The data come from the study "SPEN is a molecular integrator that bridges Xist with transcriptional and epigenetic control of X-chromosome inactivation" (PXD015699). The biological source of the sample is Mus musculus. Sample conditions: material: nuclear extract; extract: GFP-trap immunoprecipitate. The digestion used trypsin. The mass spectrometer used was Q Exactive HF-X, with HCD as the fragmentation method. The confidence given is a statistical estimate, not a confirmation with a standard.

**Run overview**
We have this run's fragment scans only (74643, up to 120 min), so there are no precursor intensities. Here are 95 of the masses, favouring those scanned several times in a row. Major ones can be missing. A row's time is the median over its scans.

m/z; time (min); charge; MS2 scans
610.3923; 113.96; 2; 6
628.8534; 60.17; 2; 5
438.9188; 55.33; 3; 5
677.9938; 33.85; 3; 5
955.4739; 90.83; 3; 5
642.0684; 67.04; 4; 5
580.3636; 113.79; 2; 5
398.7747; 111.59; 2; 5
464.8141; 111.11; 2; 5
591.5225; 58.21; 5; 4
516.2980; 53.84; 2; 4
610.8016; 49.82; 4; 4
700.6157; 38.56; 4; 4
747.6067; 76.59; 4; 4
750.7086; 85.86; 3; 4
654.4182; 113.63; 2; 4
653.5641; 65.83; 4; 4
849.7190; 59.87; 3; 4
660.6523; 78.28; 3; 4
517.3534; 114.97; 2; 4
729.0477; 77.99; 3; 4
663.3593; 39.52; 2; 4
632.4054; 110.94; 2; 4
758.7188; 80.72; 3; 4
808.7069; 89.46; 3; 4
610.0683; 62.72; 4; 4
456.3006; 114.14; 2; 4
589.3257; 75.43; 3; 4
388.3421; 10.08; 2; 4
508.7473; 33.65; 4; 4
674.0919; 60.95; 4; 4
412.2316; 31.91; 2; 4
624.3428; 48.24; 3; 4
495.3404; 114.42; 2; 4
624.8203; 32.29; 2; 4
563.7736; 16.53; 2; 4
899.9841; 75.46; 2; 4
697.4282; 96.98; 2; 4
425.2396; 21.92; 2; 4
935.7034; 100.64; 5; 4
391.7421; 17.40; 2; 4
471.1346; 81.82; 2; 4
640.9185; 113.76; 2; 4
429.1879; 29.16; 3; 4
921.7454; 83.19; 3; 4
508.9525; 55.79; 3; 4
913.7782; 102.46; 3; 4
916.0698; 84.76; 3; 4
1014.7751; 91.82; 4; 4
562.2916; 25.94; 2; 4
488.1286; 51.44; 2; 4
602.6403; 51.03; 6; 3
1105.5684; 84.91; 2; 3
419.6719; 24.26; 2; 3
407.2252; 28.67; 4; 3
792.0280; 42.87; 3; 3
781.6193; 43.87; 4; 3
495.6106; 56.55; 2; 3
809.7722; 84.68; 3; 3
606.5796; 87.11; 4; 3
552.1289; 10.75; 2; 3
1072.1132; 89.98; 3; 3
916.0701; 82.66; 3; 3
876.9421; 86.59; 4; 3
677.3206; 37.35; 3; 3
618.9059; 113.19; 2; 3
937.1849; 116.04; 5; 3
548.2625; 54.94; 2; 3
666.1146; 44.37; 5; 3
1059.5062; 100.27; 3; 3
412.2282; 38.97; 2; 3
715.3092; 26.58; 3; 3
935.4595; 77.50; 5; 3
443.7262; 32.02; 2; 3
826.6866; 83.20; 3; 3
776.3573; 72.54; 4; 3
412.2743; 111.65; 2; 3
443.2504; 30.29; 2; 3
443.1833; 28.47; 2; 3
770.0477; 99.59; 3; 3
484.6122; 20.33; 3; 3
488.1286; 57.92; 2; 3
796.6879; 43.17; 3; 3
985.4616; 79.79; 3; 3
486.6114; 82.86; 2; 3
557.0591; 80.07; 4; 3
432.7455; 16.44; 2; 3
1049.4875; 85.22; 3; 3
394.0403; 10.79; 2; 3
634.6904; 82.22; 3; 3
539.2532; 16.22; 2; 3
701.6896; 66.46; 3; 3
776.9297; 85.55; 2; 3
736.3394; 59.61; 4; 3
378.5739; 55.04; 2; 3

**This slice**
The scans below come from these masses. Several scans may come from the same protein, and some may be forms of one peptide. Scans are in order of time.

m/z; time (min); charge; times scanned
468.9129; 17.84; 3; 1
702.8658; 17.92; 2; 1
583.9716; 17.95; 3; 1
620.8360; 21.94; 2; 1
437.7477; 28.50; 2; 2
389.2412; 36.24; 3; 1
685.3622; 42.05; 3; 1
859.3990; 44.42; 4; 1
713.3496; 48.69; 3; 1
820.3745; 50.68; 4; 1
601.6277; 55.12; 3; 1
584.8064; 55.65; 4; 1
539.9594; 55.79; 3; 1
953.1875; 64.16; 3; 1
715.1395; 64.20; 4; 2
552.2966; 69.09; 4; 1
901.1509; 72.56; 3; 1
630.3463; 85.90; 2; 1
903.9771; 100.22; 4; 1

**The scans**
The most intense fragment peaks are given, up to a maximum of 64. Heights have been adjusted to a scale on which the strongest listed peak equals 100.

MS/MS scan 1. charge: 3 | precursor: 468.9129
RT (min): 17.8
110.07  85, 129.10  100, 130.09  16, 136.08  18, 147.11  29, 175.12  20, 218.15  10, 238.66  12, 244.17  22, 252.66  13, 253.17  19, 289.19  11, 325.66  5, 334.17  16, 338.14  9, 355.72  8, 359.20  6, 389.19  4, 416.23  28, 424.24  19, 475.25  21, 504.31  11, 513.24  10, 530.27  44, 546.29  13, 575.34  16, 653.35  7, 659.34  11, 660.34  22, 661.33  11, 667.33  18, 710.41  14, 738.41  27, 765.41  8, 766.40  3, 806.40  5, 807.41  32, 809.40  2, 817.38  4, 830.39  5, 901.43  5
What it could be:
#1 LRPHAYHNGPSR (secure, 99%)
Protein: Double-stranded RNA-specific adenosine deaminase (Adar, Q99MU3)
Explained peaks:
110.07  85 = imm. H, 129.10  100 = ?, 130.09  16 = ?, 136.08  18 = imm. Y, 147.11  29 = ?, 175.12  20 = y1, 218.15  10 = ?, 238.66  12 = ?, 244.17  22 = ?, 252.66  13 = b4++, 253.17  19 = b2-NH3, 289.19  11 = ?, 325.66  5 = y6-NH3++, 334.17  16 = y6++, 338.14  9 = ?, 355.72  8 = ?, 359.20  6 = y3, 389.19  4 = ?, 416.23  28 = y4, 424.24  19 = ?, 475.25  21 = ?, 504.31  11 = b4, 513.24  10 = y5-NH3, 530.27  44 = y5, 546.29  13 = ?, 575.34  16 = b5, 653.35  7 = ?, 659.34  11 = ?, 660.34  22 = ?, 661.33  11 = ?, 667.33  18 = y6, 710.41  14 = a6, 738.41  27 = b6, 765.41  8 = ?, 766.40  3 = ?, 806.40  5 = ?, 807.41  32 = ?, 809.40  2 = ?, 817.38  4 = ?, 830.39  5 = y7, 901.43  5 = y8

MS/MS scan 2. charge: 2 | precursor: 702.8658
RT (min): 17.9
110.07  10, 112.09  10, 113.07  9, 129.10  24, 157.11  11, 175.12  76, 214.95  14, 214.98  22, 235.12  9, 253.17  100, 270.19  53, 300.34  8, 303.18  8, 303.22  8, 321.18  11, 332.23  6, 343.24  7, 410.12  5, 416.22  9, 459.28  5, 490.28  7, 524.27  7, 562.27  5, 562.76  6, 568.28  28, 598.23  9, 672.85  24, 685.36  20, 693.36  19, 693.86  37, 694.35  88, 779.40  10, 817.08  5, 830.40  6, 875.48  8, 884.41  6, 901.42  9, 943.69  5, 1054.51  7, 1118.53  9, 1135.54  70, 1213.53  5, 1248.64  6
The same neutral mass as scan 1, at another charge and at about the same time. Recurring here: scan 1's y1, y4, y7 and y8.
What it could be:
#1 LRPHAYHNGPSR (secure, 99%)
Protein: Double-stranded RNA-specific adenosine deaminase (Adar, Q99MU3)
Explained peaks:
110.07  10 = imm. H, 112.09  10 = imm. R-NH3, 113.07  9 = ?, 129.10  24 = ?, 157.11  11 = y1-H2O, 175.12  76 = y1, 214.95  14 = ?, 214.98  22 = ?, 235.12  9 = internal-PH, 253.17  100 = b2-NH3, 270.19  53 = b2, 300.34  8 = ?, 303.18  8 = ?, 303.22  8 = ?, 321.18  11 = ?, 332.23  6 = ?, 343.24  7 = ?, 410.12  5 = ?, 416.22  9 = y4, 459.28  5 = ?, 490.28  7 = ?, 524.27  7 = ?, 562.27  5 = ?, 562.76  6 = ?, 568.28  28 = y10++, 598.23  9 = ?, 672.85  24 = ?, 685.36  20 = ?, 693.36  19 = ?, 693.86  37 = precursor-H2O++, 694.35  88 = precursor-NH3++, 779.40  10 = ?, 817.08  5 = ?, 830.40  6 = y7, 875.48  8 = b7, 884.41  6 = y8-NH3, 901.42  9 = y8, 943.69  5 = ?, 1054.51  7 = ?, 1118.53  9 = y10-NH3, 1135.54  70 = y10, 1213.53  5 = ?, 1248.64  6 = ?

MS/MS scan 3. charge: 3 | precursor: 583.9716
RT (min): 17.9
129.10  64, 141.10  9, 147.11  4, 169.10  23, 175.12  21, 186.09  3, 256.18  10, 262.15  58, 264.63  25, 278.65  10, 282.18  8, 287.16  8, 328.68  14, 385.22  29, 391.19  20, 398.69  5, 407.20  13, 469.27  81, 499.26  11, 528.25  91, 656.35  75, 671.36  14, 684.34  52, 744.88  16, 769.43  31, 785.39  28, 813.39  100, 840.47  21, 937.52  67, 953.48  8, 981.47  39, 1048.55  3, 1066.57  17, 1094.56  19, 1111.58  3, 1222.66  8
What it could be:
#1 RVENGQEPAIKHESR (secure, 99%)
Protein: Double-stranded RNA-specific adenosine deaminase (Adar, Q99MU3)
Explained peaks:
129.10  64 = ?, 141.10  9 = internal-PA-CO, 147.11  4 = ?, 169.10  23 = internal-PA, 175.12  21 = y1, 186.09  3 = internal-GQ, 256.18  10 = b2, 262.15  58 = y2, 264.63  25 = y4++, 278.65  10 = b5++, 282.18  8 = internal-PAI, 287.16  8 = ?, 328.68  14 = y5++, 385.22  29 = b3, 391.19  20 = y3, 398.69  5 = b7-NH3++, 407.20  13 = b7++, 469.27  81 = y8++, 499.26  11 = b4, 528.25  91 = y4, 656.35  75 = y5, 671.36  14 = b12-H2O++, 684.34  52 = b6, 744.88  16 = b13++, 769.43  31 = y6, 785.39  28 = a7, 813.39  100 = b7, 840.47  21 = y7, 937.52  67 = y8, 953.48  8 = a9, 981.47  39 = b9, 1048.55  3 = ?, 1066.57  17 = y9, 1094.56  19 = b10, 1111.58  3 = ?, 1222.66  8 = b11

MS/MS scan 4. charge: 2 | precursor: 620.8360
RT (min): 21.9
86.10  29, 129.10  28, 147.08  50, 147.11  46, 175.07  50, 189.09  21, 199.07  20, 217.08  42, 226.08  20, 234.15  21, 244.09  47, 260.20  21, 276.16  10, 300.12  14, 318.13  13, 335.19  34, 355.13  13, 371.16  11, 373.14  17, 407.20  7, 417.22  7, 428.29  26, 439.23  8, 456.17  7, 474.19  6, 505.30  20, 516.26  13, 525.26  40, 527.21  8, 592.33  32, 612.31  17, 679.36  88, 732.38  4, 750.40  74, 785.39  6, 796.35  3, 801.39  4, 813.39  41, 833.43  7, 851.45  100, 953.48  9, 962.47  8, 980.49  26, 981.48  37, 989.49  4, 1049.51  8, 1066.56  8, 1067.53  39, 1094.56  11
Relative to scan 3, this peptide measures about 509.24 Da lighter. Recurring here: that scan's b7, b7++, b9 and b10. Shifted by that mass: scan 3's y5 to 147.11 (y1 here), y6 to 260.20 (y2 here), y8 to 428.29 (y4 here).
What it could be:
#1 RVENGQEPAIK (probable, 90%)
Protein: Double-stranded RNA-specific adenosine deaminase (Adar, Q99MU3)
Explained peaks:
86.10  29 = imm. L/I, 129.10  28 = y1-H2O, 147.08  50 = ?, 147.11  46 = y1, 175.07  50 = ?, 189.09  21 = ?, 199.07  20 = ?, 217.08  42 = ?, 226.08  20 = ?, 234.15  21 = ?, 244.09  47 = ?, 260.20  21 = y2, 276.16  10 = ?, 300.12  14 = ?, 318.13  13 = ?, 335.19  34 = ?, 355.13  13 = ?, 371.16  11 = ?, 373.14  17 = ?, 407.20  7 = b7++, 417.22  7 = ?, 428.29  26 = y4, 439.23  8 = ?, 456.17  7 = ?, 474.19  6 = ?, 505.30  20 = ?, 516.26  13 = ?, 525.26  40 = ?, 527.21  8 = ?, 592.33  32 = ?, 612.31  17 = ?, 679.36  88 = ?, 732.38  4 = ?, 750.40  74 = ?, 785.39  6 = a7, 796.35  3 = b7-NH3, 801.39  4 = ?, 813.39  41 = b7, 833.43  7 = ?, 851.45  100 = ?, 953.48  9 = a9, 962.47  8 = ?, 980.49  26 = ?, 981.48  37 = b9, 989.49  4 = ?, 1049.51  8 = ?, 1066.56  8 = y10-H2O, 1067.53  39 = ?, 1094.56  11 = b10
Likely co-fragmented peptide: SSSETASSGLTSK (2+, m/z 621.30): 175.07 = b2, 234.15 = y2, 335.19 = y3, 505.30 = y5, 592.33 = y6, 679.36 = y7, 750.40 = y8, 851.45 = y9, 980.49 = y10, 1067.53 = y11

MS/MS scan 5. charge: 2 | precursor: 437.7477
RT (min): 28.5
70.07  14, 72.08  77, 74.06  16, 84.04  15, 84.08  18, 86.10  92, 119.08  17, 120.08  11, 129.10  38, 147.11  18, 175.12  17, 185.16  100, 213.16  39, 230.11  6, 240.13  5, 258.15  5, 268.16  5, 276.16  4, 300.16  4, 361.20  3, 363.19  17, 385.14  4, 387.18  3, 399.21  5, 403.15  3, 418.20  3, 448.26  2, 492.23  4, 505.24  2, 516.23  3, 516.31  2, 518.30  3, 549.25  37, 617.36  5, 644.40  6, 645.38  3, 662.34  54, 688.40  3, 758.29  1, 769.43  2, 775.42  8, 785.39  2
What it could be:
#1 VLIGESEK (secure, 99%)
Protein: Double-stranded RNA-specific adenosine deaminase (Adar, Q99MU3)
Explained peaks:
70.07  14 = ?, 72.08  77 = imm. V, 74.06  16 = ?, 84.04  15 = imm. E-H2O, 84.08  18 = imm. K-NH3, 86.10  92 = imm. L/I, 119.08  17 = ?, 120.08  11 = ?, 129.10  38 = y1-H2O, 147.11  18 = y1, 175.12  17 = ?, 185.16  100 = a2, 213.16  39 = b2, 230.11  6 = ?, 240.13  5 = ?, 258.15  5 = y2-H2O, 268.16  5 = ?, 276.16  4 = y2, 300.16  4 = internal-IGE, 361.20  3 = ?, 363.19  17 = y3, 385.14  4 = ?, 387.18  3 = ?, 399.21  5 = ?, 403.15  3 = internal-GESE, 418.20  3 = ?, 448.26  2 = ?, 492.23  4 = y4, 505.24  2 = ?, 516.23  3 = ?, 516.31  2 = ?, 518.30  3 = ?, 549.25  37 = y5, 617.36  5 = ?, 644.40  6 = ?, 645.38  3 = ?, 662.34  54 = y6, 688.40  3 = ?, 758.29  1 = ?, 769.43  2 = ?, 775.42  8 = y7, 785.39  2 = ?

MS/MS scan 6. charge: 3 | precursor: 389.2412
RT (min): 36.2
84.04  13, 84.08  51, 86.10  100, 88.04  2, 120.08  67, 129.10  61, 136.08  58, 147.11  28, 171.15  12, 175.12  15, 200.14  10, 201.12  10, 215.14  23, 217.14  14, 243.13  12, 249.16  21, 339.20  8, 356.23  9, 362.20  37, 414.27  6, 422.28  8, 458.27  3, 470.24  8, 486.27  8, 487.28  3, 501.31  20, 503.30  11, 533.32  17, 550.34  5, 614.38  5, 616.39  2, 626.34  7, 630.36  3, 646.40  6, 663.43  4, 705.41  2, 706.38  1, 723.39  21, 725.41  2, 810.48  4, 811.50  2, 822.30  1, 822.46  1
What it could be:
#1 KNIFLQFKK (secure, 99%)
Protein: Double-stranded RNA-specific adenosine deaminase (Adar, Q99MU3)
Explained peaks:
84.04  13 = imm. Q-NH3, 84.08  51 = imm. K-NH3, 86.10  100 = imm. L/I, 88.04  2 = ?, 120.08  67 = imm. F, 129.10  61 = y1-H2O, 136.08  58 = ?, 147.11  28 = y1, 171.15  12 = ?, 175.12  15 = ?, 200.14  10 = ?, 201.12  10 = ?, 215.14  23 = ?, 217.14  14 = ?, 243.13  12 = ?, 249.16  21 = ?, 339.20  8 = b3-NH3, 356.23  9 = b3, 362.20  37 = ?, 414.27  6 = ?, 422.28  8 = y3, 458.27  3 = ?, 470.24  8 = ?, 486.27  8 = b4-NH3, 487.28  3 = ?, 501.31  20 = b8-H2O++, 503.30  11 = b4, 533.32  17 = y4-NH3, 550.34  5 = y4, 614.38  5 = ?, 616.39  2 = b5, 626.34  7 = ?, 630.36  3 = ?, 646.40  6 = y5-NH3, 663.43  4 = y5, 705.41  2 = ?, 706.38  1 = ?, 723.39  21 = ?, 725.41  2 = ?, 810.48  4 = y6, 811.50  2 = ?, 822.30  1 = ?, 822.46  1 = ?

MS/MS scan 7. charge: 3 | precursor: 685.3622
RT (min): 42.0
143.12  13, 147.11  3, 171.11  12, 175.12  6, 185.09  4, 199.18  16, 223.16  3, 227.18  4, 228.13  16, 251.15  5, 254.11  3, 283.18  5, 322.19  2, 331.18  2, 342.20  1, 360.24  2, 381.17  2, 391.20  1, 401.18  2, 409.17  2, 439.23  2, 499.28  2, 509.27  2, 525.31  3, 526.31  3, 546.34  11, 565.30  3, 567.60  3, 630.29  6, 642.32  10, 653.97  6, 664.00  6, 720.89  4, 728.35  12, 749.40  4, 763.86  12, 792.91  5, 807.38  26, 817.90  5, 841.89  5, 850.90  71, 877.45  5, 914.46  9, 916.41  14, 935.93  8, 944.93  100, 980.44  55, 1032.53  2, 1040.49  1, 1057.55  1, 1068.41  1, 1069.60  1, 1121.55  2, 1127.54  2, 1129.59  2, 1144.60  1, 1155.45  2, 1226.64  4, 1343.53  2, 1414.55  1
What it could be:
#1 LIDQSGPPHEPKFVYQAK (probable, 90%)
Protein: Double-stranded RNA-specific adenosine deaminase (Adar, Q99MU3)
Explained peaks:
143.12  13 = ?, 147.11  3 = y1, 171.11  12 = ?, 175.12  6 = ?, 185.09  4 = ?, 199.18  16 = a2, 223.16  3 = ?, 227.18  4 = b2, 228.13  16 = ?, 251.15  5 = ?, 254.11  3 = ?, 283.18  5 = ?, 322.19  2 = ?, 331.18  2 = ?, 342.20  1 = b3, 360.24  2 = ?, 381.17  2 = ?, 391.20  1 = ?, 401.18  2 = ?, 409.17  2 = ?, 439.23  2 = ?, 499.28  2 = ?, 509.27  2 = y4, 525.31  3 = ?, 526.31  3 = ?, 546.34  11 = ?, 565.30  3 = ?, 567.60  3 = ?, 630.29  6 = ?, 642.32  10 = ?, 653.97  6 = ?, 664.00  6 = ?, 720.89  4 = y12++, 728.35  12 = ?, 749.40  4 = y13++, 763.86  12 = ?, 792.91  5 = y14++, 807.38  26 = ?, 817.90  5 = ?, 841.89  5 = ?, 850.90  71 = ?, 877.45  5 = ?, 914.46  9 = y16++, 916.41  14 = ?, 935.93  8 = ?, 944.93  100 = ?, 980.44  55 = ?, 1032.53  2 = ?, 1040.49  1 = ?, 1057.55  1 = ?, 1068.41  1 = ?, 1069.60  1 = ?, 1121.55  2 = ?, 1127.54  2 = ?, 1129.59  2 = ?, 1144.60  1 = ?, 1155.45  2 = ?, 1226.64  4 = ?, 1343.53  2 = ?, 1414.55  1 = ?

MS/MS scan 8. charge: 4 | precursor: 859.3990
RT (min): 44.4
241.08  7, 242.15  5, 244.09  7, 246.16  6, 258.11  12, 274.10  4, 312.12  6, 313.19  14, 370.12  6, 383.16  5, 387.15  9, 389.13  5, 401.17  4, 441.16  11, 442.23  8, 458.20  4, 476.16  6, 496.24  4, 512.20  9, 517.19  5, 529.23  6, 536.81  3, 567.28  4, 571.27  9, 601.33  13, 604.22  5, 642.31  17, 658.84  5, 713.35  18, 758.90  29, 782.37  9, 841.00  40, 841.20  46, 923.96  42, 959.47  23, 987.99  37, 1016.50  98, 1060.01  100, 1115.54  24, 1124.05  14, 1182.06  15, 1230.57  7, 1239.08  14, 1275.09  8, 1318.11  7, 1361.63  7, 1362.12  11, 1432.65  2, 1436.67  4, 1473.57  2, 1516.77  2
What it could be:
#1 ALQEEAASSADDQSGGANTDSLDESMAPNKIRR (secure, 99%)
Protein: Double-stranded RNA-specific adenosine deaminase (Adar, Q99MU3)
Explained peaks:
241.08  7 = ?, 242.15  5 = internal-LQ, 244.09  7 = internal-DQ, 246.16  6 = ?, 258.11  12 = internal-QE, 274.10  4 = internal-SAD, 312.12  6 = ?, 313.19  14 = b3, 370.12  6 = ?, 383.16  5 = ?, 387.15  9 = internal-QEE, 389.13  5 = internal-SADD, 401.17  4 = internal-EEAA, 441.16  11 = ?, 442.23  8 = b4, 458.20  4 = ?, 476.16  6 = ?, 496.24  4 = ?, 512.20  9 = ?, 517.19  5 = ?, 529.23  6 = ?, 536.81  3 = y9++, 567.28  4 = ?, 571.27  9 = b5, 601.33  13 = y10++, 604.22  5 = ?, 642.31  17 = b6, 658.84  5 = y11++, 713.35  18 = b7, 758.90  29 = y13++, 782.37  9 = b8-H2O, 841.00  40 = ?, 841.20  46 = ?, 923.96  42 = y16++, 959.47  23 = y17++, 987.99  37 = y18++, 1016.50  98 = y19++, 1060.01  100 = y20++, 1115.54  24 = y21-NH3++, 1124.05  14 = y21++, 1182.06  15 = ?, 1230.57  7 = ?, 1239.08  14 = y23++, 1275.09  8 = ?, 1318.11  7 = y25++, 1361.63  7 = y26++, 1362.12  11 = ?, 1432.65  2 = y28++, 1436.67  4 = ?, 1473.57  2 = ?, 1516.77  2 = y13

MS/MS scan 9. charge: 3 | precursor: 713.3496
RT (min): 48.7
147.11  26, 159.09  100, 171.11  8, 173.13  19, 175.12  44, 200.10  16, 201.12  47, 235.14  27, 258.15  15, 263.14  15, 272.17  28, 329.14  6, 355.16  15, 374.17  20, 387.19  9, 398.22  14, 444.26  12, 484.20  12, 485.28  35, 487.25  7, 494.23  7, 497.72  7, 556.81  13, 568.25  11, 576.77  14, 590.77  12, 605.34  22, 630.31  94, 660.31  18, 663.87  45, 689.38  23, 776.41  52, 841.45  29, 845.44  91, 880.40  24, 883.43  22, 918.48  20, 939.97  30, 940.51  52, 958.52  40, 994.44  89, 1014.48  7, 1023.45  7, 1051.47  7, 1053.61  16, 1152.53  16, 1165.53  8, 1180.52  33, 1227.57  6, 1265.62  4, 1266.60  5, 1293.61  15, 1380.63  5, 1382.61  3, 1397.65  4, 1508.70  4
What it could be:
#1 SLRDMGYGNWISKPQEEK (secure, 99%)
Protein: Double-stranded RNA-specific adenosine deaminase (Adar, Q99MU3)
Explained peaks:
147.11  26 = y1, 159.09  100 = imm. W, 171.11  8 = ?, 173.13  19 = a2, 175.12  44 = ?, 200.10  16 = ?, 201.12  47 = b2, 235.14  27 = ?, 258.15  15 = y2-H2O, 263.14  15 = ?, 272.17  28 = ?, 329.14  6 = ?, 355.16  15 = internal-PQE, 374.17  20 = ?, 387.19  9 = y3-H2O, 398.22  14 = ?, 444.26  12 = ?, 484.20  12 = internal-PQEE, 485.28  35 = ?, 487.25  7 = ?, 494.23  7 = ?, 497.72  7 = b9++, 556.81  13 = ?, 568.25  11 = ?, 576.77  14 = ?, 590.77  12 = b10++, 605.34  22 = ?, 630.31  94 = y5, 660.31  18 = b6, 663.87  45 = ?, 689.38  23 = ?, 776.41  52 = ?, 841.45  29 = ?, 845.44  91 = y7, 880.40  24 = b8, 883.43  22 = ?, 918.48  20 = ?, 939.97  30 = ?, 940.51  52 = y8-H2O, 958.52  40 = y8, 994.44  89 = b9, 1014.48  7 = ?, 1023.45  7 = ?, 1051.47  7 = ?, 1053.61  16 = ?, 1152.53  16 = a10, 1165.53  8 = ?, 1180.52  33 = b10, 1227.57  6 = ?, 1265.62  4 = ?, 1266.60  5 = ?, 1293.61  15 = b11, 1380.63  5 = b12, 1382.61  3 = ?, 1397.65  4 = ?, 1508.70  4 = ?

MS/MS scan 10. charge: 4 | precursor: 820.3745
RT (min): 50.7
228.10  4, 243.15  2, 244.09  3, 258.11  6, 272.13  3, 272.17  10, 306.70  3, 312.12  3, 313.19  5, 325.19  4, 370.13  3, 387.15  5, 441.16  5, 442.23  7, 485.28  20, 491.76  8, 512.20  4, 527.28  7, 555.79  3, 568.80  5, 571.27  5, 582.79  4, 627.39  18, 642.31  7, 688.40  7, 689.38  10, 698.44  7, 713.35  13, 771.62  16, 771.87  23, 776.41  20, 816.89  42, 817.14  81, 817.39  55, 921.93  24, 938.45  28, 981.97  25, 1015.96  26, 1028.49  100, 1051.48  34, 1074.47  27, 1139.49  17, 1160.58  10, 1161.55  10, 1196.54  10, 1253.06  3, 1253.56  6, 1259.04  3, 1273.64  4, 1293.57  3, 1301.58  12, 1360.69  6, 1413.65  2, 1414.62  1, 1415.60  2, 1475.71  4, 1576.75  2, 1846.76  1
Against scan 8, this peptide measures about 156.10 Da lighter. The peaks in common include scan 8's b3, b4, b5, b6 and b7. Shifted by that mass, divided by the ion's charge: that scan's y13 to 1360.69 (y12 here), y19++ to 938.45 (y18++ here), y20++ to 981.97 (y19++ here).
What it could be:
#1 ALQEEAASSADDQSGGANTDSLDESMAPNKIR (probable, 90%)
Protein: Double-stranded RNA-specific adenosine deaminase (Adar, Q99MU3)
Explained peaks:
228.10  4 = ?, 243.15  2 = ?, 244.09  3 = ?, 258.11  6 = ?, 272.13  3 = ?, 272.17  10 = ?, 306.70  3 = ?, 312.12  3 = ?, 313.19  5 = b3, 325.19  4 = ?, 370.13  3 = ?, 387.15  5 = ?, 441.16  5 = ?, 442.23  7 = b4, 485.28  20 = ?, 491.76  8 = ?, 512.20  4 = ?, 527.28  7 = ?, 555.79  3 = ?, 568.80  5 = ?, 571.27  5 = b5, 582.79  4 = ?, 627.39  18 = y5, 642.31  7 = b6, 688.40  7 = ?, 689.38  10 = ?, 698.44  7 = y6, 713.35  13 = b7, 771.62  16 = ?, 771.87  23 = ?, 776.41  20 = ?, 816.89  42 = ?, 817.14  81 = ?, 817.39  55 = ?, 921.93  24 = ?, 938.45  28 = y18++, 981.97  25 = y19++, 1015.96  26 = ?, 1028.49  100 = ?, 1051.48  34 = ?, 1074.47  27 = ?, 1139.49  17 = ?, 1160.58  10 = y10, 1161.55  10 = ?, 1196.54  10 = y23++, 1253.06  3 = ?, 1253.56  6 = ?, 1259.04  3 = ?, 1273.64  4 = y11, 1293.57  3 = ?, 1301.58  12 = ?, 1360.69  6 = y12, 1413.65  2 = ?, 1414.62  1 = ?, 1415.60  2 = ?, 1475.71  4 = y13, 1576.75  2 = y14, 1846.76  1 = ?

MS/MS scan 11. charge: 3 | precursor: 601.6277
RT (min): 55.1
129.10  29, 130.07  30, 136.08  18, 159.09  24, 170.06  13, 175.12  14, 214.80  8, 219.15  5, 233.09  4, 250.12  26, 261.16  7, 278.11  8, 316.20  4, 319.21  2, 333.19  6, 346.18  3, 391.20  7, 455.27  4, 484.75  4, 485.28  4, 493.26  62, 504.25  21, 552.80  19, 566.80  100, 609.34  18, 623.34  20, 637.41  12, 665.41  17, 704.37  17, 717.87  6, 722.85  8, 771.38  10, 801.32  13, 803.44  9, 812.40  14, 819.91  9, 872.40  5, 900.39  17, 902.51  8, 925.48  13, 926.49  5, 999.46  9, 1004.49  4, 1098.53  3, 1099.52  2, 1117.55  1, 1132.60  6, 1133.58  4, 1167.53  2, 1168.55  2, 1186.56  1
What it could be:
#1 RDPEDMGVVVSLGTGNR as its M+1 isotope (probable, 85%)
#2 none of these (outside chance, 15%)
Protein: Double-stranded RNA-specific adenosine deaminase (Adar, Q99MU3)
Explained peaks:
129.10  29 = ?, 130.07  30 = ?, 136.08  18 = ?, 159.09  24 = ?, 170.06  13 = ?, 175.12  14 = y1, 214.80  8 = ?, 219.15  5 = ?, 233.09  4 = ?, 250.12  26 = ?, 261.16  7 = ?, 278.11  8 = ?, 316.20  4 = ?, 319.21  2 = ?, 333.19  6 = ?, 346.18  3 = y3, 391.20  7 = ?, 455.27  4 = ?, 484.75  4 = ?, 485.28  4 = ?, 493.26  62 = ?, 504.25  21 = y5, 552.80  19 = ?, 566.80  100 = ?, 609.34  18 = ?, 623.34  20 = ?, 637.41  12 = ?, 665.41  17 = ?, 704.37  17 = y7, 717.87  6 = ?, 722.85  8 = ?, 771.38  10 = ?, 801.32  13 = b7, 803.44  9 = y8, 812.40  14 = ?, 819.91  9 = ?, 872.40  5 = a8, 900.39  17 = b8, 902.51  8 = y9, 925.48  13 = ?, 926.49  5 = ?, 999.46  9 = b9, 1004.49  4 = ?, 1098.53  3 = b10, 1099.52  2 = ?, 1117.55  1 = ?, 1132.60  6 = ?, 1133.58  4 = ?, 1167.53  2 = b11-H2O, 1168.55  2 = b11-NH3, 1186.56  1 = ?

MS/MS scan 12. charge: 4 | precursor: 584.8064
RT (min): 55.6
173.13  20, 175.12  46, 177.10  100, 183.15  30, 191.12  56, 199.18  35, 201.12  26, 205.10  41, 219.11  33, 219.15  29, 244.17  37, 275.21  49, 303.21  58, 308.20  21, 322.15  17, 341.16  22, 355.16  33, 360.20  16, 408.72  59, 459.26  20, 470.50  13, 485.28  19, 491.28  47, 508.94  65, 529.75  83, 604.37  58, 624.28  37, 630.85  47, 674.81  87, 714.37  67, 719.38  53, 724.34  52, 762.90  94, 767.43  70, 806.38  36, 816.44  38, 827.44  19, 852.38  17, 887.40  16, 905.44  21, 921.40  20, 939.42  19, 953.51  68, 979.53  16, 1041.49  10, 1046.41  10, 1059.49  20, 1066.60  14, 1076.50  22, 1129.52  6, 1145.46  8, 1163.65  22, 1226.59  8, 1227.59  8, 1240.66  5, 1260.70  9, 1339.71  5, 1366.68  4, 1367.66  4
What it could be:
#1 QGDVYRQGATPPIWYLTDKK (probable, 90%)
Protein: Double-stranded RNA-specific adenosine deaminase (Adar, Q99MU3)
Explained peaks:
173.13  20 = ?, 175.12  46 = ?, 177.10  100 = ?, 183.15  30 = ?, 191.12  56 = ?, 199.18  35 = ?, 201.12  26 = ?, 205.10  41 = ?, 219.11  33 = ?, 219.15  29 = ?, 244.17  37 = ?, 275.21  49 = y2, 303.21  58 = ?, 308.20  21 = internal-PPI, 322.15  17 = ?, 341.16  22 = ?, 355.16  33 = ?, 360.20  16 = ?, 408.72  59 = ?, 459.26  20 = ?, 470.50  13 = ?, 485.28  19 = ?, 491.28  47 = y4, 508.94  65 = ?, 529.75  83 = b10-H2O++, 604.37  58 = y5, 624.28  37 = ?, 630.85  47 = y10++, 674.81  87 = ?, 714.37  67 = ?, 719.38  53 = ?, 724.34  52 = ?, 762.90  94 = ?, 767.43  70 = y6, 806.38  36 = ?, 816.44  38 = ?, 827.44  19 = ?, 852.38  17 = ?, 887.40  16 = b8-NH3, 905.44  21 = ?, 921.40  20 = ?, 939.42  19 = ?, 953.51  68 = y7, 979.53  16 = ?, 1041.49  10 = ?, 1046.41  10 = ?, 1059.49  20 = b10-NH3, 1066.60  14 = y8, 1076.50  22 = b10, 1129.52  6 = ?, 1145.46  8 = ?, 1163.65  22 = y9, 1226.59  8 = ?, 1227.59  8 = ?, 1240.66  5 = ?, 1260.70  9 = y10, 1339.71  5 = ?, 1366.68  4 = b13-NH3, 1367.66  4 = ?

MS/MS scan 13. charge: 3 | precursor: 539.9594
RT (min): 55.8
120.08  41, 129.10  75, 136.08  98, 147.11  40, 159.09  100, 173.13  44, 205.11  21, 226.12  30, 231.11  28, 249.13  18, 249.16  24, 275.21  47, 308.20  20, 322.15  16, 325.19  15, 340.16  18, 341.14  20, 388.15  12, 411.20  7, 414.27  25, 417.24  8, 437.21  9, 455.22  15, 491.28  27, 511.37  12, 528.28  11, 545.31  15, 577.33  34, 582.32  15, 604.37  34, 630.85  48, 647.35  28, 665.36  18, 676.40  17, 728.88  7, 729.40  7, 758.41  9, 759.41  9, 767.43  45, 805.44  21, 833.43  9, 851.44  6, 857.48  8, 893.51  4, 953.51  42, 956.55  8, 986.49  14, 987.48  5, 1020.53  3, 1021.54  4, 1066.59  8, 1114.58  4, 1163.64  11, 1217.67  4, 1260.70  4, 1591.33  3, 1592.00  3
Compared with scan 12, the neutral mass is about 718.34 Da lighter. Shared peaks include that scan's y4, y5, y6, y7, y8, y9, y10 and y10++.
What it could be:
#1 QGATPPIWYLTDKK (secure, 99%)
Protein: Double-stranded RNA-specific adenosine deaminase (Adar, Q99MU3)
Explained peaks:
120.08  41 = ?, 129.10  75 = y1-H2O, 136.08  98 = imm. Y, 147.11  40 = y1, 159.09  100 = imm. W, 173.13  44 = ?, 205.11  21 = ?, 226.12  30 = ?, 231.11  28 = ?, 249.13  18 = ?, 249.16  24 = ?, 275.21  47 = y2, 308.20  20 = internal-PPI, 322.15  16 = ?, 325.19  15 = ?, 340.16  18 = b4-H2O, 341.14  20 = b4-NH3, 388.15  12 = ?, 411.20  7 = ?, 414.27  25 = ?, 417.24  8 = ?, 437.21  9 = b5-H2O, 455.22  15 = b5, 491.28  27 = y4, 511.37  12 = ?, 528.28  11 = ?, 545.31  15 = ?, 577.33  34 = ?, 582.32  15 = y9++, 604.37  34 = y5, 630.85  48 = y10++, 647.35  28 = b7-H2O, 665.36  18 = b7, 676.40  17 = ?, 728.88  7 = ?, 729.40  7 = ?, 758.41  9 = ?, 759.41  9 = ?, 767.43  45 = y6, 805.44  21 = ?, 833.43  9 = b8-H2O, 851.44  6 = b8, 857.48  8 = ?, 893.51  4 = ?, 953.51  42 = y7, 956.55  8 = ?, 986.49  14 = ?, 987.48  5 = ?, 1020.53  3 = ?, 1021.54  4 = ?, 1066.59  8 = y8, 1114.58  4 = ?, 1163.64  11 = y9, 1217.67  4 = ?, 1260.70  4 = y10, 1591.33  3 = ?, 1592.00  3 = ?

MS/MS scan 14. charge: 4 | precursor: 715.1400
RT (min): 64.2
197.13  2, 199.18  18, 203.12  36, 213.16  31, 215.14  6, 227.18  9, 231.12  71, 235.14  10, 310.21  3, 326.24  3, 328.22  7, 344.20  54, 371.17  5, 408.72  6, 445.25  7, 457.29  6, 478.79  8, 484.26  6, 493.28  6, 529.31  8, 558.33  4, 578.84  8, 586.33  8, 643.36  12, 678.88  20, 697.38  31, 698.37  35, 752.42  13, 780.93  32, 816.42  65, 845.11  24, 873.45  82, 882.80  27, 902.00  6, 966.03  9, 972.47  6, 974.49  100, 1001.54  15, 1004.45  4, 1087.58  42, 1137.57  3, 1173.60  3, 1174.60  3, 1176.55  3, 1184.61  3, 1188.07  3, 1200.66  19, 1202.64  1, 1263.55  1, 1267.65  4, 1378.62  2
What it could be:
#1 VLIGESEKAEQLGFAEVTPVTGASLRR (secure, 99%)
Protein: Double-stranded RNA-specific adenosine deaminase (Adar, Q99MU3)
Explained peaks:
197.13  2 = ?, 199.18  18 = ?, 203.12  36 = ?, 213.16  31 = b2, 215.14  6 = ?, 227.18  9 = ?, 231.12  71 = ?, 235.14  10 = ?, 310.21  3 = ?, 326.24  3 = b3, 328.22  7 = ?, 344.20  54 = ?, 371.17  5 = ?, 408.72  6 = ?, 445.25  7 = ?, 457.29  6 = ?, 478.79  8 = y9++, 484.26  6 = ?, 493.28  6 = ?, 529.31  8 = y10++, 558.33  4 = ?, 578.84  8 = y11++, 586.33  8 = ?, 643.36  12 = y12++, 678.88  20 = y13++, 697.38  31 = ?, 698.37  35 = ?, 752.42  13 = y14++, 780.93  32 = y15++, 816.42  65 = ?, 845.11  24 = ?, 873.45  82 = ?, 882.80  27 = ?, 902.00  6 = ?, 966.03  9 = y18++, 972.47  6 = ?, 974.49  100 = ?, 1001.54  15 = y19++, 1004.45  4 = ?, 1087.58  42 = ?, 1137.57  3 = ?, 1173.60  3 = ?, 1174.60  3 = ?, 1176.55  3 = ?, 1184.61  3 = b11, 1188.07  3 = ?, 1200.66  19 = ?, 1202.64  1 = ?, 1263.55  1 = ?, 1267.65  4 = ?, 1378.62  2 = ?
Likely co-fragmented peptide: MVIITGPPEAQFK (2+, m/z 715.89): 231.12 = b2, 344.20 = b3, 457.29 = b4, 493.28 = y4, 558.33 = b5, 816.42 = y7, 873.45 = y8, 974.49 = y9, 1087.58 = y10, 1200.66 = y11

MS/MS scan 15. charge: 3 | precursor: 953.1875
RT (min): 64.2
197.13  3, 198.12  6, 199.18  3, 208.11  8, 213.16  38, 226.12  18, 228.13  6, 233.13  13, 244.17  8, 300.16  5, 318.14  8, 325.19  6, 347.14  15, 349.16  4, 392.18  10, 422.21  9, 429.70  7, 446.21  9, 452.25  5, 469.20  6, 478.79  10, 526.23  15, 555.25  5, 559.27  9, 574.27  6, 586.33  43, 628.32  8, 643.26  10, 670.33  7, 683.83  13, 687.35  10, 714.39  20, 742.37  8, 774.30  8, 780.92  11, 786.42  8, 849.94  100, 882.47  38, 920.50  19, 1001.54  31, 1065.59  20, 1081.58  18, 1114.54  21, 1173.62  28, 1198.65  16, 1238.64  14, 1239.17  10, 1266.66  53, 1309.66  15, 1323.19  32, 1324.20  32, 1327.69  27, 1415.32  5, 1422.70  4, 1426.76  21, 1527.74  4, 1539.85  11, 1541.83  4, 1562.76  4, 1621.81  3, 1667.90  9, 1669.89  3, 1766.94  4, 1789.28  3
Same neutral mass as scan 14, in a different charge state and at about the same time. The peaks in common include that scan's b2, y9++, y15++ and y19++.
What it could be:
#1 VLIGESEKAEQLGFAEVTPVTGASLRR (probable, 90%)
Protein: Double-stranded RNA-specific adenosine deaminase (Adar, Q99MU3)
Explained peaks:
197.13  3 = ?, 198.12  6 = ?, 199.18  3 = ?, 208.11  8 = ?, 213.16  38 = b2, 226.12  18 = ?, 228.13  6 = ?, 233.13  13 = ?, 244.17  8 = ?, 300.16  5 = internal-IGE, 318.14  8 = ?, 325.19  6 = ?, 347.14  15 = ?, 349.16  4 = ?, 392.18  10 = ?, 422.21  9 = ?, 429.70  7 = ?, 446.21  9 = ?, 452.25  5 = ?, 469.20  6 = ?, 478.79  10 = y9++, 526.23  15 = ?, 555.25  5 = ?, 559.27  9 = ?, 574.27  6 = ?, 586.33  43 = ?, 628.32  8 = ?, 643.26  10 = ?, 670.33  7 = ?, 683.83  13 = ?, 687.35  10 = ?, 714.39  20 = ?, 742.37  8 = ?, 774.30  8 = ?, 780.92  11 = y15++, 786.42  8 = ?, 849.94  100 = ?, 882.47  38 = y25+++, 920.50  19 = ?, 1001.54  31 = y19++, 1065.59  20 = y20++, 1081.58  18 = ?, 1114.54  21 = ?, 1173.62  28 = y22++, 1198.65  16 = ?, 1238.64  14 = ?, 1239.17  10 = ?, 1266.66  53 = y24++, 1309.66  15 = ?, 1323.19  32 = y25++, 1324.20  32 = ?, 1327.69  27 = ?, 1415.32  5 = ?, 1422.70  4 = ?, 1426.76  21 = ?, 1527.74  4 = ?, 1539.85  11 = ?, 1541.83  4 = ?, 1562.76  4 = ?, 1621.81  3 = ?, 1667.90  9 = ?, 1669.89  3 = ?, 1766.94  4 = ?, 1789.28  3 = ?

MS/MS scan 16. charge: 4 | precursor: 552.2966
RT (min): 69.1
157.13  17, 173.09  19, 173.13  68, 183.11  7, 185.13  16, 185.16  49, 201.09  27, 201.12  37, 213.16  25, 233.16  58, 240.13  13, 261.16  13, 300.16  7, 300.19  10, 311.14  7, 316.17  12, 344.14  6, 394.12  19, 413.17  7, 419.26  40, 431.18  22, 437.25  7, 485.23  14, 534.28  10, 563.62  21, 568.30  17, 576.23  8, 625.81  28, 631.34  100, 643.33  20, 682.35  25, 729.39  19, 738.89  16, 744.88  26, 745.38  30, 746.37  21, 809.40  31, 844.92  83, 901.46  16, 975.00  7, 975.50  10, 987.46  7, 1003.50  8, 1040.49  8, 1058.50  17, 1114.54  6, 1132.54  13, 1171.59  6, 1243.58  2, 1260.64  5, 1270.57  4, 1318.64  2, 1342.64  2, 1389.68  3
What it could be:
#1 ARDVTSVLIDLERQGDVYR as its M+1 isotope (probable, 90%)
Protein: Double-stranded RNA-specific adenosine deaminase (Adar, Q99MU3)
Explained peaks:
157.13  17 = ?, 173.09  19 = ?, 173.13  68 = ?, 183.11  7 = ?, 185.13  16 = ?, 185.16  49 = ?, 201.09  27 = ?, 201.12  37 = ?, 213.16  25 = ?, 233.16  58 = ?, 240.13  13 = ?, 261.16  13 = ?, 300.16  7 = ?, 300.19  10 = ?, 311.14  7 = ?, 316.17  12 = ?, 344.14  6 = ?, 394.12  19 = ?, 413.17  7 = ?, 419.26  40 = ?, 431.18  22 = ?, 437.25  7 = y3, 485.23  14 = ?, 534.28  10 = ?, 563.62  21 = ?, 568.30  17 = y9++, 576.23  8 = ?, 625.81  28 = y10++, 631.34  100 = ?, 643.33  20 = ?, 682.35  25 = y11++, 729.39  19 = b7, 738.89  16 = y12++, 744.88  26 = ?, 745.38  30 = ?, 746.37  21 = ?, 809.40  31 = ?, 844.92  83 = ?, 901.46  16 = ?, 975.00  7 = ?, 975.50  10 = ?, 987.46  7 = ?, 1003.50  8 = ?, 1040.49  8 = ?, 1058.50  17 = ?, 1114.54  6 = ?, 1132.54  13 = ?, 1171.59  6 = ?, 1243.58  2 = ?, 1260.64  5 = ?, 1270.57  4 = ?, 1318.64  2 = ?, 1342.64  2 = ?, 1389.68  3 = ?

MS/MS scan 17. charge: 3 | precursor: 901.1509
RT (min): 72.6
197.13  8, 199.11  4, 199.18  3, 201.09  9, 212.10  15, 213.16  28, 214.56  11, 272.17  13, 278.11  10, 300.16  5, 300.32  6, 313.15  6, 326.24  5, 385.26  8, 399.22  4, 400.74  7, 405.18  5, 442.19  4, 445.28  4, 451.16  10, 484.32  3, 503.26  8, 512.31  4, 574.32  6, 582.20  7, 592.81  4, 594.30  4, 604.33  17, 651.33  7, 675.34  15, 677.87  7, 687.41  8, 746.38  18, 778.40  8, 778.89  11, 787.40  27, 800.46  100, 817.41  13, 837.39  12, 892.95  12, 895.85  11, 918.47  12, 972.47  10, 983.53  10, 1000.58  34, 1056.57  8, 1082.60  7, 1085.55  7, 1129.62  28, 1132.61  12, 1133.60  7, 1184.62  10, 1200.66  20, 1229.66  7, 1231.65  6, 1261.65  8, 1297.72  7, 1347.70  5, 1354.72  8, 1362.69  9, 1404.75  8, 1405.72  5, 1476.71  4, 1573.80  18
Relative to scan 14, this peptide measures about 156.10 Da lighter. Shared peaks include that scan's b2, b3 and b11. Shifted by that mass, divided by the ion's charge: scan 14's y9++ to 400.74 (y8++ here).
What it could be:
#1 VLIGESEKAEQLGFAEVTPVTGASLR (probable, 90%)
Protein: Double-stranded RNA-specific adenosine deaminase (Adar, Q99MU3)
Explained peaks:
197.13  8 = internal-PV, 199.11  4 = internal-TP, 199.18  3 = ?, 201.09  9 = internal-AE, 212.10  15 = ?, 213.16  28 = b2, 214.56  11 = ?, 272.17  13 = ?, 278.11  10 = ?, 300.16  5 = internal-IGE, 300.32  6 = ?, 313.15  6 = ?, 326.24  5 = b3, 385.26  8 = ?, 399.22  4 = internal-TPVT, 400.74  7 = y8++, 405.18  5 = internal-GFAE, 442.19  4 = ?, 445.28  4 = ?, 451.16  10 = ?, 484.32  3 = ?, 503.26  8 = ?, 512.31  4 = b5, 574.32  6 = ?, 582.20  7 = ?, 592.81  4 = b11++, 594.30  4 = ?, 604.33  17 = ?, 651.33  7 = ?, 675.34  15 = ?, 677.87  7 = b13++, 687.41  8 = ?, 746.38  18 = ?, 778.40  8 = b15-NH3++, 778.89  11 = ?, 787.40  27 = ?, 800.46  100 = y8, 817.41  13 = ?, 837.39  12 = ?, 892.95  12 = ?, 895.85  11 = ?, 918.47  12 = ?, 972.47  10 = ?, 983.53  10 = ?, 1000.58  34 = y10, 1056.57  8 = b10, 1082.60  7 = ?, 1085.55  7 = ?, 1129.62  28 = y11, 1132.61  12 = ?, 1133.60  7 = ?, 1184.62  10 = b11, 1200.66  20 = y12, 1229.66  7 = ?, 1231.65  6 = ?, 1261.65  8 = ?, 1297.72  7 = b12, 1347.70  5 = ?, 1354.72  8 = b13, 1362.69  9 = ?, 1404.75  8 = y14, 1405.72  5 = ?, 1476.71  4 = ?, 1573.80  18 = ?
Likely co-fragmented peptide: QTPNTEMNSLLENIAK (2+, m/z 901.95): 445.28 = y4, 574.32 = y5, 687.41 = y6, 1132.61 = y10, 1261.65 = y11, 1573.80 = y14

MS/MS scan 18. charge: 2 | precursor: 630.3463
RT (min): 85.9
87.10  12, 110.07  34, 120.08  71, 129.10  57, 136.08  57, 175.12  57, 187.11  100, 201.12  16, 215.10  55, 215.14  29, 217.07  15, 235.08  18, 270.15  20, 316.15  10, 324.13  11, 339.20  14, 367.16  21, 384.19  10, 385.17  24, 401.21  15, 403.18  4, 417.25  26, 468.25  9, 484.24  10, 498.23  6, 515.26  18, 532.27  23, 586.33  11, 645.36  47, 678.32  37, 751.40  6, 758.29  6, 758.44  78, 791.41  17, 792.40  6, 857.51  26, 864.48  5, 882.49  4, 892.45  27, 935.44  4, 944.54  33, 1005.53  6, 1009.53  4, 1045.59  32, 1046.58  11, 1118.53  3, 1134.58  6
What it could be:
#1 DVTSVLIDLER (secure, 99%)
Protein: Double-stranded RNA-specific adenosine deaminase (Adar, Q99MU3)
Explained peaks:
87.10  12 = ?, 110.07  34 = ?, 120.08  71 = ?, 129.10  57 = ?, 136.08  57 = ?, 175.12  57 = y1, 187.11  100 = a2, 201.12  16 = internal-VT, 215.10  55 = b2, 215.14  29 = ?, 217.07  15 = ?, 235.08  18 = ?, 270.15  20 = ?, 316.15  10 = b3, 324.13  11 = ?, 339.20  14 = ?, 367.16  21 = ?, 384.19  10 = ?, 385.17  24 = b4-H2O, 401.21  15 = ?, 403.18  4 = b4, 417.25  26 = y3, 468.25  9 = ?, 484.24  10 = b5-H2O, 498.23  6 = ?, 515.26  18 = ?, 532.27  23 = y4, 586.33  11 = ?, 645.36  47 = y5, 678.32  37 = ?, 751.40  6 = ?, 758.29  6 = ?, 758.44  78 = y6, 791.41  17 = ?, 792.40  6 = ?, 857.51  26 = y7, 864.48  5 = ?, 882.49  4 = ?, 892.45  27 = ?, 935.44  4 = ?, 944.54  33 = y8, 1005.53  6 = ?, 1009.53  4 = ?, 1045.59  32 = y9, 1046.58  11 = ?, 1118.53  3 = ?, 1134.58  6 = ?
Likely co-fragmented peptide: ITISPLQELTLYNPER (3+, m/z 629.68): 215.14 = b2, 401.21 = y3, 515.26 = y4, 678.32 = y5, 791.41 = y6, 882.49 = b8, 892.45 = y7, 1134.58 = y9

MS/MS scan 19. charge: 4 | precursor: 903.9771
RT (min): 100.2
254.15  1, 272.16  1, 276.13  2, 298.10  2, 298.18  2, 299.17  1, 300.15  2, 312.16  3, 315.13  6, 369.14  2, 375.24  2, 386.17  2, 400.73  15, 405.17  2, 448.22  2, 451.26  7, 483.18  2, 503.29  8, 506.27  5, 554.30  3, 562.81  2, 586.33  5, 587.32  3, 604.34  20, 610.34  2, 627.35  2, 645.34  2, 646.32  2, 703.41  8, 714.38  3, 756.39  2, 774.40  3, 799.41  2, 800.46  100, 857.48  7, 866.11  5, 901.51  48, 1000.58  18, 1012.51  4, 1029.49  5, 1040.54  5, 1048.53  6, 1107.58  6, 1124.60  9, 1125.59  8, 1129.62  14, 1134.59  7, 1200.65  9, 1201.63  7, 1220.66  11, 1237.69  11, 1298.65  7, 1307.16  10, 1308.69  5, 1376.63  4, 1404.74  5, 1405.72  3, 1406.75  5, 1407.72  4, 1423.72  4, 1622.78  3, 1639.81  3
Against scan 17, this peptide measures about 911.45 Da heavier. Recurring here: that scan's y8, y8++, y10, y11, y12 and y14. Moved by the same mass, divided by the ion's charge: scan 17's b2 to 1124.60 (b11 here), b3 to 1237.69 (b12 here), b11++ to 1048.53 (b20++ here).
What it could be:
#1 QDAADAALRVLIGESEKAEQLGFAEVTPVTGASLR (secure, 99%)
Protein: Double-stranded RNA-specific adenosine deaminase (Adar, Q99MU3)
Explained peaks:
254.15  1 = internal-ASL-H2O, 272.16  1 = internal-ASL, 276.13  2 = internal-GFA, 298.10  2 = b3-NH3, 298.18  2 = internal-VTP, 299.17  1 = internal-QLG, 300.15  2 = internal-IGE, 312.16  3 = ?, 315.13  6 = b3, 369.14  2 = b4-NH3, 375.24  2 = y3, 386.17  2 = b4, 400.73  15 = y8++, 405.17  2 = internal-GFAE, 448.22  2 = b9-NH3++, 451.26  7 = y9++, 483.18  2 = b5-H2O, 503.29  8 = y5, 506.27  5 = b10++, 554.30  3 = b11-NH3++, 562.81  2 = b11++, 586.33  5 = y6-H2O, 587.32  3 = y6-NH3, 604.34  20 = y6, 610.34  2 = b12-H2O++, 627.35  2 = ?, 645.34  2 = ?, 646.32  2 = ?, 703.41  8 = y7, 714.38  3 = ?, 756.39  2 = ?, 774.40  3 = ?, 799.41  2 = ?, 800.46  100 = y8, 857.48  7 = ?, 866.11  5 = ?, 901.51  48 = y9, 1000.58  18 = y10, 1012.51  4 = ?, 1029.49  5 = ?, 1040.54  5 = ?, 1048.53  6 = b20++, 1107.58  6 = b11-NH3, 1124.60  9 = b11, 1125.59  8 = ?, 1129.62  14 = y11, 1134.59  7 = ?, 1200.65  9 = y12, 1201.63  7 = ?, 1220.66  11 = b12-NH3, 1237.69  11 = b12, 1298.65  7 = b25-NH3++, 1307.16  10 = b25++, 1308.69  5 = ?, 1376.63  4 = ?, 1404.74  5 = y14, 1405.72  3 = ?, 1406.75  5 = ?, 1407.72  4 = ?, 1423.72  4 = ?, 1622.78  3 = b16-NH3, 1639.81  3 = b16

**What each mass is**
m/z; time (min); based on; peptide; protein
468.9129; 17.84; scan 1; LRPHAYHNGPSR; Adar
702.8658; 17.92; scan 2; LRPHAYHNGPSR; Adar
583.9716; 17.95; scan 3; RVENGQEPAIKHESR; Adar
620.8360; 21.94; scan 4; RVENGQEPAIK; Adar
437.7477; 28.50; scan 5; VLIGESEK; Adar
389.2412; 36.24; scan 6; KNIFLQFKK; Adar
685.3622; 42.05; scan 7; LIDQSGPPHEPKFVYQAK; Adar
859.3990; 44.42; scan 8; ALQEEAASSADDQSGGANTDSLDESMAPNKIRR; Adar
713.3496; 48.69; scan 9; SLRDMGYGNWISKPQEEK; Adar
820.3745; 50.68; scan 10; ALQEEAASSADDQSGGANTDSLDESMAPNKIR; Adar
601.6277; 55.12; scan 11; RDPEDMGVVVSLGTGNR as its M+1 isotope; Adar
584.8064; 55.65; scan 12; QGDVYRQGATPPIWYLTDKK; Adar
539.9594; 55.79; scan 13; QGATPPIWYLTDKK; Adar
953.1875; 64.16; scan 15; VLIGESEKAEQLGFAEVTPVTGASLRR; Adar
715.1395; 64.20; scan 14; VLIGESEKAEQLGFAEVTPVTGASLRR; Adar
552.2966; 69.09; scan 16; ARDVTSVLIDLERQGDVYR as its M+1 isotope; Adar
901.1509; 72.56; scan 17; VLIGESEKAEQLGFAEVTPVTGASLR; Adar
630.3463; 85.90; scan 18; DVTSVLIDLER; Adar
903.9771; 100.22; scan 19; QDAADAALRVLIGESEKAEQLGFAEVTPVTGASLR; Adar

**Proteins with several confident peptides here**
- Scans 1, 2, 3, 4, 5, 6, 7, 8, 9, 10, 11, 12, 13, 14, 15, 16, 17, 18 and 19: 17 peptides of Double-stranded RNA-specific adenosine deaminase (Adar, Q99MU3). These scans cover residues 280-312, 361-375, 385-396, 632-664, 695-712, 731-766, 825-841, 1108-1116 and 1151-1168 of its 1178 residues.